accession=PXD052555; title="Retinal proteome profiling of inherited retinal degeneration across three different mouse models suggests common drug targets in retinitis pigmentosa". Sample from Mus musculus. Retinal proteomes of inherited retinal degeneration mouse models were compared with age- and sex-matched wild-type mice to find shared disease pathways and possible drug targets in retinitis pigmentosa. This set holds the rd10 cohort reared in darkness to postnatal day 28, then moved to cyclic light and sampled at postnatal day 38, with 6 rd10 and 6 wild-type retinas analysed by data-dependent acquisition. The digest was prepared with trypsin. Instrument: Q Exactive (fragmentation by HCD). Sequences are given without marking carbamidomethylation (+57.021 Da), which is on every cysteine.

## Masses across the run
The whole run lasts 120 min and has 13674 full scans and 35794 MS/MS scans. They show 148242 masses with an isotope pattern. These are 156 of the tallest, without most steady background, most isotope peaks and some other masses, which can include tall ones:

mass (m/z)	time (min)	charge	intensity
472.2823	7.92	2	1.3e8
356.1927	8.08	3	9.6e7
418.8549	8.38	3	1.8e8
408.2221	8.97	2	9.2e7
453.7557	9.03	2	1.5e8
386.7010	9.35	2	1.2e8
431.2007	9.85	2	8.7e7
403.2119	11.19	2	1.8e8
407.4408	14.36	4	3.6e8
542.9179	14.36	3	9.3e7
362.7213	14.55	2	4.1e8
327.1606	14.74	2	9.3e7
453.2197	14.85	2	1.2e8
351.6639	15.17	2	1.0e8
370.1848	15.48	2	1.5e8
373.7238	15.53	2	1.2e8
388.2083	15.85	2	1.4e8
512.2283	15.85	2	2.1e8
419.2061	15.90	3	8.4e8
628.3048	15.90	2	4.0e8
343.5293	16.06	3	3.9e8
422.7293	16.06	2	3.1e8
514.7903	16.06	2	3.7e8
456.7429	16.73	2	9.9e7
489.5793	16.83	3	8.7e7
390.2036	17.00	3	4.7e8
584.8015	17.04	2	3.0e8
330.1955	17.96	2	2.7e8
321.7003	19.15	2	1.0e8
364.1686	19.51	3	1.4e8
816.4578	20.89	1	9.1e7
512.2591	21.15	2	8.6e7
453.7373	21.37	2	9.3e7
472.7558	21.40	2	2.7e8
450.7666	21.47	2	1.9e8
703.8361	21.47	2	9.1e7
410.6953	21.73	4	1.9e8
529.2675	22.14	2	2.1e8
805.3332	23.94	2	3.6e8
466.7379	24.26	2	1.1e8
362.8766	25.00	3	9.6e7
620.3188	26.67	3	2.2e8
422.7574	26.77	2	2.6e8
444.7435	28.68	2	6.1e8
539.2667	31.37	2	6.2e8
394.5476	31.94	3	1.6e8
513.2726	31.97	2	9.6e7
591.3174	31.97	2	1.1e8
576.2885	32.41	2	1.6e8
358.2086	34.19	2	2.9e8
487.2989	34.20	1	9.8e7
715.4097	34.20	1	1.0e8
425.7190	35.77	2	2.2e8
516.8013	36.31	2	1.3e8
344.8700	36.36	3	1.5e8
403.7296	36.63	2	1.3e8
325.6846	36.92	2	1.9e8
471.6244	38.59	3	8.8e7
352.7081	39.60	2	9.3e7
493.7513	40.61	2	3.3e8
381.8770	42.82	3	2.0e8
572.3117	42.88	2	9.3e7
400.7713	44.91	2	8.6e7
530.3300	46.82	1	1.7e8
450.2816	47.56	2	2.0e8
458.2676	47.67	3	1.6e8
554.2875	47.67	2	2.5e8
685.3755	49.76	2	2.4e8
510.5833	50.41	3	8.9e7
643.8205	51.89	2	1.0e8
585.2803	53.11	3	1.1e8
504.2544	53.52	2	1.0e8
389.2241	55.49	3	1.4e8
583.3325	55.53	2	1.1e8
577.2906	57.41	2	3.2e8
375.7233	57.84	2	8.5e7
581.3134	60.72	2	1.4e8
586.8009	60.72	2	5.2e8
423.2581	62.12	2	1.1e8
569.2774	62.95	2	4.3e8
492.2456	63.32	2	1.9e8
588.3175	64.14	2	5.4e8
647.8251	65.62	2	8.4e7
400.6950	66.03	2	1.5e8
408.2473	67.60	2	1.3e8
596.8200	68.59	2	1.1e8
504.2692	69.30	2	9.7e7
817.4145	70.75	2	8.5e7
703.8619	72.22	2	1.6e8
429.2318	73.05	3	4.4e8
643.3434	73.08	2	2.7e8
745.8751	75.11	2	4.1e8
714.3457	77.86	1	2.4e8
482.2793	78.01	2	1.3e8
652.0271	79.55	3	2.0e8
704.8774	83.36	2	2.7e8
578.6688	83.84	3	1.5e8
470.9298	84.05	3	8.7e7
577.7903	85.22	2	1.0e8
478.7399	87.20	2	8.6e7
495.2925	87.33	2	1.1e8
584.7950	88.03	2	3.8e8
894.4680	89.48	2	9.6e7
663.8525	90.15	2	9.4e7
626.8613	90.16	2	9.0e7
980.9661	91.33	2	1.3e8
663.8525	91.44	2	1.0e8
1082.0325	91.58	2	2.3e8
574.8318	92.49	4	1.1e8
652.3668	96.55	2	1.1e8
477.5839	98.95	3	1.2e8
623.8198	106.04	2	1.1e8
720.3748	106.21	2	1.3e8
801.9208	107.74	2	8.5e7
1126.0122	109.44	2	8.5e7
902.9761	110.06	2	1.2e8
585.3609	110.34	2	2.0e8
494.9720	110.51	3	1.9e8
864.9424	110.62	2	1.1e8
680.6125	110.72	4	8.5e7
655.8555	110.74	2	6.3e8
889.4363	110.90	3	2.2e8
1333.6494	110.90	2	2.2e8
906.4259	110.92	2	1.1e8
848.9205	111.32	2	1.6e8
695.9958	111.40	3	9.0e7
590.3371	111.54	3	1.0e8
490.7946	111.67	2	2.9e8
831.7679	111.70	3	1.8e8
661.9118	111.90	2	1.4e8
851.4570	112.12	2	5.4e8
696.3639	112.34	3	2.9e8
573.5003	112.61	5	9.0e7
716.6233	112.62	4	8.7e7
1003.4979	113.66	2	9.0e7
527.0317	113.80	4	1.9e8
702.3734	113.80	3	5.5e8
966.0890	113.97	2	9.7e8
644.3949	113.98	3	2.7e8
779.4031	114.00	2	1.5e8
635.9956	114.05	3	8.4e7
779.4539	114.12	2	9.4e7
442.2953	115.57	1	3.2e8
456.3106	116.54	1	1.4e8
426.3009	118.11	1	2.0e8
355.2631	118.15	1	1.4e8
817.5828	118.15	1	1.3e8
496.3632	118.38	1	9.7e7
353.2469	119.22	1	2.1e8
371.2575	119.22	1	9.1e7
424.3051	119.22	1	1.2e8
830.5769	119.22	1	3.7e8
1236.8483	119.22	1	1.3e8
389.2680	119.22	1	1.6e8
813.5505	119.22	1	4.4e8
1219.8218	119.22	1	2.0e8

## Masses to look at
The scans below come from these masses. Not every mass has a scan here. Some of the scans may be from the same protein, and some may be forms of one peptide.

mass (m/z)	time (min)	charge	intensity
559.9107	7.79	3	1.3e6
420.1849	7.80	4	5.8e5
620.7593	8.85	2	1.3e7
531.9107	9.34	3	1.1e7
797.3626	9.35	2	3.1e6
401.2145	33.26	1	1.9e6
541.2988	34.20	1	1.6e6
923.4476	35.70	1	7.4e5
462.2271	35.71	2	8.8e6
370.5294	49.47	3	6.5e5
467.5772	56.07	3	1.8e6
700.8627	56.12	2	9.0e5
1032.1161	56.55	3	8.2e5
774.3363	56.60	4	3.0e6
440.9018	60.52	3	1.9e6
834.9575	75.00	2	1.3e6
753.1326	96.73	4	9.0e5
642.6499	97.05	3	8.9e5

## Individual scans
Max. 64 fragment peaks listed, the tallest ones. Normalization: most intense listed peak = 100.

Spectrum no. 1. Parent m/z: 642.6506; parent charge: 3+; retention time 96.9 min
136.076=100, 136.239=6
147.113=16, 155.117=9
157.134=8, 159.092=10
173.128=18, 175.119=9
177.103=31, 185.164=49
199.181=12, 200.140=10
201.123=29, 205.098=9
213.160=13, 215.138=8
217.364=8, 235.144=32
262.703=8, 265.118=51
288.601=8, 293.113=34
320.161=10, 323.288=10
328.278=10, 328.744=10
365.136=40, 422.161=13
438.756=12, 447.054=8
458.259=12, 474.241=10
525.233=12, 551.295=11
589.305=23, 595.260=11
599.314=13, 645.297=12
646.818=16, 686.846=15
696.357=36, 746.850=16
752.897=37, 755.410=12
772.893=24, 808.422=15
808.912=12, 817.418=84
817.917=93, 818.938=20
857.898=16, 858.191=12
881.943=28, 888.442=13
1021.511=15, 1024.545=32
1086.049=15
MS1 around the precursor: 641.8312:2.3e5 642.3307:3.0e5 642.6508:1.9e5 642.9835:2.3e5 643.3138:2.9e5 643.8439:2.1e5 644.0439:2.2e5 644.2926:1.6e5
Marked peaks: 175.119 = y1, 474.241 = y4, 1021.511 = y9, 589.305 = y10²⁺, 646.818 = y11²⁺, 696.357 = y12²⁺, 752.897 = y13²⁺, 817.418 = y14²⁺, 881.943 = y15²⁺, 293.113 = b2, 422.161 = b3, 808.422 = y14-H2O²⁺, 808.912 = y14-NH3²⁺, 265.118 = a2, 185.164 = IV-CO internal, 213.160 = IV internal, 136.076 = Imm-Y, 817.917 = y14²⁺ M+1
Candidates, best first:
1) YEEIVDRAIEAYNQGR | near certain
From: Neutrophilic granule protein (Ngp, O08692)

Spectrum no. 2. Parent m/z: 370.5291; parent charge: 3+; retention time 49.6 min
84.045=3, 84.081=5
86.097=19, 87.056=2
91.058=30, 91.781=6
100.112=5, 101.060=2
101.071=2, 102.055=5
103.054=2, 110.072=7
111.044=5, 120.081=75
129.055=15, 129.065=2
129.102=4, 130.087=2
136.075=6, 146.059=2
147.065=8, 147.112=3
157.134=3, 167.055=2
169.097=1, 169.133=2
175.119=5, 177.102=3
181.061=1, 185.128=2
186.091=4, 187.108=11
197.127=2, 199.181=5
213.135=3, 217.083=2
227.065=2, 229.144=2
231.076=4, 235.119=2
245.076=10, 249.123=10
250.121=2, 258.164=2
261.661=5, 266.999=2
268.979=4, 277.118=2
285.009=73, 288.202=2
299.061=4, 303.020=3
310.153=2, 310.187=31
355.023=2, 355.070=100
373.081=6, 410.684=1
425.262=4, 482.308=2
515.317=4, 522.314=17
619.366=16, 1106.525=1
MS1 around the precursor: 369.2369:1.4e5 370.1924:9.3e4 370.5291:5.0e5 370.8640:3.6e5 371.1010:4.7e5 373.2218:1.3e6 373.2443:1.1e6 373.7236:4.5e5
Marked peaks: 175.119 = y1, 288.202 = y2, 425.262 = y3, 213.135 = y3²⁺, 522.314 = y4, 261.661 = y4²⁺, 619.366 = y5, 310.187 = y5²⁺, 277.118 = b2, 249.123 = a2, 84.045 = Imm-E-H2O, 86.097 = Imm-L/I, 102.055 = Imm-E, 110.072 = Imm-H, 120.081 = Imm-F
Candidates, best first:
1) FEDVPPHIR | near certain
From: Neutrophilic granule protein (Ngp, O08692)

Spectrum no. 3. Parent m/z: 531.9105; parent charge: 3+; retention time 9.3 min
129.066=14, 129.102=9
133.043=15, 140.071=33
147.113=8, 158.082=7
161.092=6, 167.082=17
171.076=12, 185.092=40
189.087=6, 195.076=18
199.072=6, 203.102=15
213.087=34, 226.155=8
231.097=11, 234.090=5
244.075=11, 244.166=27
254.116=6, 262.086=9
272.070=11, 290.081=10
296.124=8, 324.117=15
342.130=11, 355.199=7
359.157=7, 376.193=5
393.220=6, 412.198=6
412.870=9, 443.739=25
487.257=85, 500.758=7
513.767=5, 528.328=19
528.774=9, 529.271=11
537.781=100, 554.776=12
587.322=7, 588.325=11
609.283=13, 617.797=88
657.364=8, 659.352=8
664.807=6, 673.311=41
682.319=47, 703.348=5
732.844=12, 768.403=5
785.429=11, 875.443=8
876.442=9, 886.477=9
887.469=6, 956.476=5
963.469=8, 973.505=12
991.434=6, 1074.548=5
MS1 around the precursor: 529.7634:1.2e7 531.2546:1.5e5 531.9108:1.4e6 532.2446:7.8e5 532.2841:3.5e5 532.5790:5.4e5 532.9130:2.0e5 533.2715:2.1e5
Marked peaks: 147.113 = y1, 244.166 = y2, 528.328 = y4, 657.364 = y5, 785.429 = y6, 393.220 = y6²⁺, 886.477 = y7, 443.739 = y7²⁺, 973.505 = y8, 487.257 = y8²⁺, 1074.548 = y9, 537.781 = y9²⁺, 617.797 = y10²⁺, 412.198 = y10³⁺, 682.319 = y11²⁺, 732.844 = y12²⁺, 231.097 = b2, 129.102 = y1-H2O, 226.155 = y2-H2O, 355.199 = y3-NH3, 768.403 = y6-NH3, 956.476 = y8-NH3, 528.774 = y9-H2O²⁺, 529.271 = y9-NH3²⁺, 609.283 = y10-NH3²⁺, 673.311 = y11-H2O²⁺, 213.087 = b2-H2O, 342.130 = b3-H2O, 203.102 = a2, 161.092 = TS-CO internal, 171.076 = TS-H2O internal, 189.087 = TS internal, 234.090 = CT-CO internal, 244.075 = CT-H2O internal, 262.086 = CT internal, 272.070 = EC-H2O internal, 290.081 = EC internal, 359.157 = TQE internal, 133.043 = Imm-C(cam)
Candidates, best first:
1) ETECTSTQERQPK | near certain
From: Neutrophilic granule protein (Ngp, O08692)

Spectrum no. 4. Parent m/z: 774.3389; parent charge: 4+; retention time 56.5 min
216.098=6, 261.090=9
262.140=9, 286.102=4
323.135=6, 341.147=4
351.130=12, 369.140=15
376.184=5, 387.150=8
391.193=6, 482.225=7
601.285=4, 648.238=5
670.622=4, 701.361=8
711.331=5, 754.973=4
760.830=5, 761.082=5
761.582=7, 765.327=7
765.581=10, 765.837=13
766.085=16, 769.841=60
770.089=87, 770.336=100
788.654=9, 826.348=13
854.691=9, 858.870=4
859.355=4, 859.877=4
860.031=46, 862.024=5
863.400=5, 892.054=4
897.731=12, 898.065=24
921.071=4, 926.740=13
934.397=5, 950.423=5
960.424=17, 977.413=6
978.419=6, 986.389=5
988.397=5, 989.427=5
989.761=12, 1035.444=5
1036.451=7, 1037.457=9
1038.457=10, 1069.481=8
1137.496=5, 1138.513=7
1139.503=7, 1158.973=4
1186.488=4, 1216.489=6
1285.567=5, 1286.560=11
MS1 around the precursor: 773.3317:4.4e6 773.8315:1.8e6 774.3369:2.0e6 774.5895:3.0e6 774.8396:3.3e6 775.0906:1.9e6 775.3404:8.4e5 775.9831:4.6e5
Marked peaks: 262.140 = y2, 376.184 = y3, 711.331 = y6, 1069.481 = y9, 858.870 = y14²⁺, 754.973 = y18³⁺, 788.654 = y19³⁺, 826.348 = y20³⁺, 860.031 = y21³⁺, 897.731 = y22³⁺, 926.740 = y23³⁺, 960.424 = y24³⁺, 989.427 = y25³⁺, 216.098 = b2, 769.841 = b13²⁺, 1286.560 = b22²⁺, 950.423 = y8-H2O, 770.336 = y13-NH3²⁺, 387.150 = b4-NH3, 601.285 = b6-NH3, 760.830 = b13-H2O²⁺, 770.089 = precursor-NH3⁴⁺, 898.065 = y22³⁺ M+1, 989.761 = y25³⁺ M+1
Candidates, best first:
1) QSTSLTLTCDRDCSREDTQETSFNDK | near certain
From: Neutrophilic granule protein (Ngp, O08692)

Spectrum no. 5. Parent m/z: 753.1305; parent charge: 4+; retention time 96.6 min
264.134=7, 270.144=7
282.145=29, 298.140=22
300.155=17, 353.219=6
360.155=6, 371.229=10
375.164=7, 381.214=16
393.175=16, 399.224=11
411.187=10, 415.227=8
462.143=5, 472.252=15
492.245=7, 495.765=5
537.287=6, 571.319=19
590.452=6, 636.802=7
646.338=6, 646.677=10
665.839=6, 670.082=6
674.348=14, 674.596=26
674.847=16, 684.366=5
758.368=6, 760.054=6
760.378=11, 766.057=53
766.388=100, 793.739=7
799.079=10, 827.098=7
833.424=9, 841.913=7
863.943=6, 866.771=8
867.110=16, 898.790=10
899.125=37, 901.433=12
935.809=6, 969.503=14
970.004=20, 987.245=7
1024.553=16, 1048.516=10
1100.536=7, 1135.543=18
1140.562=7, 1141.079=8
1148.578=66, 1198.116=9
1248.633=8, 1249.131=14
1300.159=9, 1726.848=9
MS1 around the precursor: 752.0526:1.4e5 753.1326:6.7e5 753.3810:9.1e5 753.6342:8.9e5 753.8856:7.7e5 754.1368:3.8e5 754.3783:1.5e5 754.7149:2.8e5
Marked peaks: 415.227 = y4, 472.252 = y5, 571.319 = y6, 901.433 = y9, 1048.516 = y10, 1135.543 = y11, 636.802 = y12²⁺, 646.338 = y19³⁺, 1148.578 = y22²⁺, 766.057 = y22³⁺, 1198.116 = y23²⁺, 799.079 = y23³⁺, 1248.633 = y24²⁺, 898.790 = y26³⁺, 674.348 = y26⁴⁺, 298.140 = b3-H2O, 282.145 = PTT-H2O internal, 300.155 = PTT internal, 360.155 = PFD internal, 399.224 = PTTV internal, 646.677 = y19³⁺ M+1, 674.596 = y26⁴⁺ M+1, 674.847 = y26⁴⁺ M+2, 766.388 = y22³⁺ M+1, 1249.131 = y24²⁺ M+1
Candidates, best first:
1) VSEPTTVPFDVRPGGVVHSFSQDVGPGNK | very likely
From: Myeloid-derived growth factor (Mydgf, Q9CPT4)

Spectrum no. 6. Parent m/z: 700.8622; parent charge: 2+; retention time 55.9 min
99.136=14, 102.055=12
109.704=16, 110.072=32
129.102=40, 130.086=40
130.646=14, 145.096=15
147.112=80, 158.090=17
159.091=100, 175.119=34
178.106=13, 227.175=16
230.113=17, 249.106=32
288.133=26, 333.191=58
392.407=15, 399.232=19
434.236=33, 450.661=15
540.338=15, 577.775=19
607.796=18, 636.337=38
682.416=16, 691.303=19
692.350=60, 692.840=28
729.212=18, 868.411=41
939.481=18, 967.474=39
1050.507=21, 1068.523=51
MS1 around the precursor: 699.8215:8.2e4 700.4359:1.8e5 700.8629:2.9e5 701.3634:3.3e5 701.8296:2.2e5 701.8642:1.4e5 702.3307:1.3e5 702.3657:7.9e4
Marked peaks: 147.112 = y1, 333.191 = y2, 434.236 = y3, 636.337 = y10²⁺, 399.232 = b3, 868.411 = b7, 967.474 = b8, 1068.523 = b9, 129.102 = y1-H2O, 130.086 = y1-NH3, 1050.507 = b9-H2O, 102.055 = a1, 939.481 = a8, 692.350 = precursor-NH3²⁺, 288.133 = TW internal, 159.091 = Imm-W
Candidates, best first:
1) ELRPNEEVTWK | near certain
From: NADH dehydrogenase [ubiquinone] 1 beta subcomplex subunit 1 (Ndufb1, P0DN34)

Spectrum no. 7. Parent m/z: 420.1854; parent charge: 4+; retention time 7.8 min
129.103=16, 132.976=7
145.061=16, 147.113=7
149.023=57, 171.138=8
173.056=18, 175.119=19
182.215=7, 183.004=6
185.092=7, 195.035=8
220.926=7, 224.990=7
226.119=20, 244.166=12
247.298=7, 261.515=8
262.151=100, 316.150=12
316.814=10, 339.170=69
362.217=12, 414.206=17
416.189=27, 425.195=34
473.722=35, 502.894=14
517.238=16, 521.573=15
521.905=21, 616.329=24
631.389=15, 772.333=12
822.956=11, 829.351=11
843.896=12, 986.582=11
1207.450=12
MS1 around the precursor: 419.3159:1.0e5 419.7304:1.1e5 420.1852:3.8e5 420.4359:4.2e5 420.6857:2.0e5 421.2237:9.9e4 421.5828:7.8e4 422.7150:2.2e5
Marked peaks: 175.119 = y1, 262.151 = y2, 339.170 = y6²⁺, 425.195 = y8²⁺, 473.722 = y9²⁺, 316.150 = y9³⁺, 517.238 = y10²⁺, 521.573 = y16³⁺, 173.056 = b2, 829.351 = b9, 416.189 = y4-H2O, 145.061 = a2, 185.092 = SP internal, 521.905 = y16³⁺ M+1
Candidates, best first:
1) DGGSRGDSPGDSRGDSR | near certain
From: Fibrinogen alpha chain (Fga, E9PV24)

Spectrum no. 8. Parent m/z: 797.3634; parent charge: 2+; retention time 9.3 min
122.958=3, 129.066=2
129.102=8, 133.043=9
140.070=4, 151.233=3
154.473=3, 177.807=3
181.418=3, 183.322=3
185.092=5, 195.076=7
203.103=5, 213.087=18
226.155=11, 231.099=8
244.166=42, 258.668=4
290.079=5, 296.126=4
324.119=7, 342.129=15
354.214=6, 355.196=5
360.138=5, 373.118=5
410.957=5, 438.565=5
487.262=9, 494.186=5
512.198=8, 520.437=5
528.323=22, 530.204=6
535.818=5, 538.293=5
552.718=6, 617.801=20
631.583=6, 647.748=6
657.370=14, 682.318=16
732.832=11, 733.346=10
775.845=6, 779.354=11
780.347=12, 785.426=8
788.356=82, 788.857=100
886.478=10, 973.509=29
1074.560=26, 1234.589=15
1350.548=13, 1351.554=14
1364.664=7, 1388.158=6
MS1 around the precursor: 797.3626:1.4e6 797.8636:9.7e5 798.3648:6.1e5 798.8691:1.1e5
The same neutral mass as scan 3, in a different charge state and at about the same time. Recurring here: that scan's y6, y7, y8, y8²⁺, y9, y10²⁺, y11²⁺ and y12²⁺.
Marked peaks: 244.166 = y2, 528.323 = y4, 657.370 = y5, 785.426 = y6, 886.478 = y7, 973.509 = y8, 487.262 = y8²⁺, 1074.560 = y9, 1234.589 = y10, 617.801 = y10²⁺, 682.318 = y11²⁺, 732.832 = y12²⁺, 231.099 = b2, 360.138 = b3, 1350.548 = b11, 129.102 = y1-H2O, 226.155 = y2-H2O, 354.214 = y3-H2O, 355.196 = y3-NH3, 213.087 = b2-H2O, 342.129 = b3-H2O, 203.103 = a2, 788.356 = precursor-H2O²⁺, 788.857 = precursor-NH3²⁺, 290.079 = EC internal, 133.043 = Imm-C(cam), 1351.554 = b11 M+1
Candidates, best first:
1) ETECTSTQERQPK | near certain
From: Neutrophilic granule protein (Ngp, O08692)

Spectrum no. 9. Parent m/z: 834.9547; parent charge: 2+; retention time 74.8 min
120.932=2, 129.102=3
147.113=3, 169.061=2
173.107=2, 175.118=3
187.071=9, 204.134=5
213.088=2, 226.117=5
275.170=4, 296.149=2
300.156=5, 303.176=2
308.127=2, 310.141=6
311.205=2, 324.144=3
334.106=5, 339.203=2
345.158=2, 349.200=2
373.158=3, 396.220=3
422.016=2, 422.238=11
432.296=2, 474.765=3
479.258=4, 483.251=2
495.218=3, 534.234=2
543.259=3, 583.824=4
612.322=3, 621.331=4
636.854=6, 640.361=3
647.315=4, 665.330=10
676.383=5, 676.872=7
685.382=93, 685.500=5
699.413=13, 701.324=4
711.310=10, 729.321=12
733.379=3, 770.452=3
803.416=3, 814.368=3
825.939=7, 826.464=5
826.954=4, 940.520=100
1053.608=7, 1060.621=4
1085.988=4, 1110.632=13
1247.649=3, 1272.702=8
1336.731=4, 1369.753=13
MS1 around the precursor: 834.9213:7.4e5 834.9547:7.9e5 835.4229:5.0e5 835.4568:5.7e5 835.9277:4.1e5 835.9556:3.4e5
Marked peaks: 147.113 = y1, 204.134 = y2, 275.170 = y3, 422.238 = y4, 1060.621 = y9, 1272.702 = y11, 636.854 = y11²⁺, 1369.753 = y12, 685.382 = y12²⁺, 187.071 = b2, 300.156 = b3, 129.102 = y1-H2O, 676.872 = y12-NH3²⁺, 169.061 = b2-H2O, 310.141 = PPD internal
Candidates, best first:
1) EGIPPDQQRLIFAGK | near certain
From: Ubiquitin-ribosomal protein eS31 fusion protein (Rps27a, P62983) (or a close relative)

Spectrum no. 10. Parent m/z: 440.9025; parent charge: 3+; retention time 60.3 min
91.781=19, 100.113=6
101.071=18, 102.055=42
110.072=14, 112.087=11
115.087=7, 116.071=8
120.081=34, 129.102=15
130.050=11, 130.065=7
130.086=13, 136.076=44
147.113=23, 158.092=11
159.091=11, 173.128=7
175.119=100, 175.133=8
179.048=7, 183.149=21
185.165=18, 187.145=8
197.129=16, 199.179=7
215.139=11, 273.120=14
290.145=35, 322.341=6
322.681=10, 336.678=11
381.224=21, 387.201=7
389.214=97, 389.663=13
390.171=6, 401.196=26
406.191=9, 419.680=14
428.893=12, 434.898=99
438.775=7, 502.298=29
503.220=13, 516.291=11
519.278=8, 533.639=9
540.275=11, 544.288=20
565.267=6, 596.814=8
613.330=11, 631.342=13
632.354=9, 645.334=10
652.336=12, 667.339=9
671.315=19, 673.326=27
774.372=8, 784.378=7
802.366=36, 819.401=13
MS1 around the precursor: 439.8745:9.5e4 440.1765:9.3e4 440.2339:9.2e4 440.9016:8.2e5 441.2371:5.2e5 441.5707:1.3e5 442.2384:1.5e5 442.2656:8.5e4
Marked peaks: 175.119 = y1, 290.145 = y2, 389.214 = y3, 502.298 = y4, 631.342 = y5, 540.275 = y8²⁺, 596.814 = y9²⁺, 819.401 = b6, 158.092 = y1-NH3, 273.120 = y2-NH3, 613.330 = y5-H2O, 381.224 = b3-NH3, 544.288 = b4-NH3, 673.326 = b5-NH3, 336.678 = b5-H2O²⁺, 802.366 = b6-NH3, 401.196 = b6-H2O²⁺, 101.071 = a1, 434.898 = precursor-H2O³⁺, 102.055 = Imm-E, 112.087 = Imm-R-NH3, 136.076 = Imm-Y
Candidates, best first:
1) QLRYEEIVDR | near certain
From: Neutrophilic granule protein (Ngp, O08692)

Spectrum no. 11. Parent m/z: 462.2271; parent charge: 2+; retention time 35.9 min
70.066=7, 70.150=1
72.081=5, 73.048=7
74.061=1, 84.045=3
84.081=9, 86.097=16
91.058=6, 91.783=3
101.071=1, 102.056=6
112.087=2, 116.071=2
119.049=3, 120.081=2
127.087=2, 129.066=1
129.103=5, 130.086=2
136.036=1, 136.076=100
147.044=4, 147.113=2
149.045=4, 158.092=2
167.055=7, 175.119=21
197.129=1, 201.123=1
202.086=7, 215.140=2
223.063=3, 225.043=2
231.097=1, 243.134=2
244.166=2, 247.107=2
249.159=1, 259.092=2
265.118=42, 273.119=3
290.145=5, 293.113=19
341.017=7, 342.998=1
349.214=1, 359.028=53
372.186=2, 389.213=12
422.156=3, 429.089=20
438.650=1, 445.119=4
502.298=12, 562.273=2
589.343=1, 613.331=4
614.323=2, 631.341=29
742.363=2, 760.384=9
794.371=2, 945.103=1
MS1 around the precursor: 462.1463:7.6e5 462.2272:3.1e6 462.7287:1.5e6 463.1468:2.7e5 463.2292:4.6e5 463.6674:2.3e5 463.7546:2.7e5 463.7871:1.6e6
Compared with scan 10, the neutral mass is about 397.25 Da lighter. Shared peaks include that scan's y1, y2, y3, y4 and y5. Shifted by that mass: scan 10's b6 to 422.156 (b3 here).
Marked peaks: 175.119 = y1, 290.145 = y2, 389.213 = y3, 502.298 = y4, 631.341 = y5, 760.384 = y6, 293.113 = b2, 422.156 = b3, 158.092 = y1-NH3, 273.119 = y2-NH3, 372.186 = y3-NH3, 613.331 = y5-H2O, 265.118 = a2, 215.140 = EI-CO internal, 231.097 = EE-CO internal, 243.134 = EI internal, 259.092 = EE internal, 72.081 = Imm-V, 84.045 = Imm-E-H2O, 86.097 = Imm-L/I, 102.056 = Imm-E, 112.087 = Imm-R-NH3, 136.076 = Imm-Y
Candidates, best first:
1) YEEIVDR | near certain
From: Neutrophilic granule protein (Ngp, O08692) (or a close relative)

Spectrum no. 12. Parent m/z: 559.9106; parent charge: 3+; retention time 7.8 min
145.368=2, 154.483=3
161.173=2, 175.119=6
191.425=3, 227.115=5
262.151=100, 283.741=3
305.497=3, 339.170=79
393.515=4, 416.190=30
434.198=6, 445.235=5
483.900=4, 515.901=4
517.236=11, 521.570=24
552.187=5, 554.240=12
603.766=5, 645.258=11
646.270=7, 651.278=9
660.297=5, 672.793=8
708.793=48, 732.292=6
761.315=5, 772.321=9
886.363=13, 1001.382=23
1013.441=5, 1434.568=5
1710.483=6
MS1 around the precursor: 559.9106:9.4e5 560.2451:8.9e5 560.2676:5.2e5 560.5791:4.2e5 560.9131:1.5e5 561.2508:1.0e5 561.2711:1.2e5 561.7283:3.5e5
The same neutral mass as scan 7, at another charge and at about the same time. The peaks in common include that scan's y1, y2, y6²⁺, y10²⁺ and y16³⁺.
Marked peaks: 175.119 = y1, 262.151 = y2, 434.198 = y4, 339.170 = y6²⁺, 517.236 = y10²⁺, 521.570 = y16³⁺, 645.258 = b7, 732.292 = b8, 886.363 = b10, 1001.382 = b11, 651.278 = b14²⁺, 708.793 = b15²⁺, 416.190 = y4-H2O, 672.793 = y13-NH3²⁺, 554.240 = precursor-NH3³⁺
Candidates, best first:
1) DGGSRGDSPGDSRGDSR | near certain
From: Fibrinogen alpha chain (Fga, E9PV24)

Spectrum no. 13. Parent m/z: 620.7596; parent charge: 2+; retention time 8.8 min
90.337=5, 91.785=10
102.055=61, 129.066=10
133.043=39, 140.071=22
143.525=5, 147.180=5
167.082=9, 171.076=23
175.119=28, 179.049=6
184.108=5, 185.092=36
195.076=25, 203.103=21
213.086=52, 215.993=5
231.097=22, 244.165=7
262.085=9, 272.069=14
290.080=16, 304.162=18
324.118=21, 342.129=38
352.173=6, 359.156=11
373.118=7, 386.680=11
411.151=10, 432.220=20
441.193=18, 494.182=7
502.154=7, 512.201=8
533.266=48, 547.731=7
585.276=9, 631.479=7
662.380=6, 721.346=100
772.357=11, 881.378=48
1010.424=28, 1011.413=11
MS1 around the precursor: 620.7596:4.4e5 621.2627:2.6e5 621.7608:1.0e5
Against scan 3, this peptide measures about 353.21 Da lighter. Shared peaks include that scan's b2. Shifted by that mass: scan 3's y4 to 175.119 (y1 here), y5 to 304.162 (y2 here), y6 to 432.220 (y3 here), y7 to 533.266 (y4 here), y9 to 721.346 (y6 here).
Marked peaks: 175.119 = y1, 304.162 = y2, 432.220 = y3, 533.266 = y4, 721.346 = y6, 881.378 = y7, 441.193 = y7²⁺, 1010.424 = y8, 231.097 = b2, 352.173 = y6-H2O²⁺, 213.086 = b2-H2O, 342.129 = b3-H2O, 102.055 = a1, 203.103 = a2, 262.085 = CT internal, 272.069 = EC-H2O internal, 290.080 = EC internal, 359.156 = TQE internal, 133.043 = Imm-C(cam)
Candidates, best first:
1) ETECTSTQER | near certain
From: Neutrophilic granule protein (Ngp, O08692)

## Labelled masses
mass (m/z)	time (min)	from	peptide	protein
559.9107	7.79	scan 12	DGGSRGDSPGDSRGDSR	Fga
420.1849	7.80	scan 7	DGGSRGDSPGDSRGDSR	Fga
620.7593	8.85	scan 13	ETECTSTQER	Ngp
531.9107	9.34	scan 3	ETECTSTQERQPK	Ngp
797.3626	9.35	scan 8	ETECTSTQERQPK	Ngp
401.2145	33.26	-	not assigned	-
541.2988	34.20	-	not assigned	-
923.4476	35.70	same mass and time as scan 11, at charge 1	YEEIVDR	Ngp (or a close relative)
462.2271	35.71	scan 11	YEEIVDR	Ngp (or a close relative)
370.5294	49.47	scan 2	FEDVPPHIR	Ngp
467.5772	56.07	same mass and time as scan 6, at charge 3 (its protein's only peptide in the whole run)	ELRPNEEVTWK	Ndufb1 (rests on one peptide)
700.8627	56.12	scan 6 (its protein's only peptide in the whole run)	ELRPNEEVTWK	Ndufb1 (rests on one peptide)
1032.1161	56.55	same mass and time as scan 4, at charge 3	QSTSLTLTCDRDCSREDTQETSFNDK	Ngp
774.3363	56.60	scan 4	QSTSLTLTCDRDCSREDTQETSFNDK	Ngp
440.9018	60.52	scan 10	QLRYEEIVDR	Ngp
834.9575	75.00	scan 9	EGIPPDQQRLIFAGK	Rps27a (or a close relative)
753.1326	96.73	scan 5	VSEPTTVPFDVRPGGVVHSFSQDVGPGNK	Mydgf
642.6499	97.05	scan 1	YEEIVDRAIEAYNQGR	Ngp

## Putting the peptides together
- Scans 1, 2, 3, 4, 8, 10, 11 and 13: 7 peptides of Neutrophilic granule protein (Ngp, O08692). These scans cover residues 24-42, 73-85, 107-132 and 141-149 of its 167 residues. 1 of the peptides could also come from a close relative.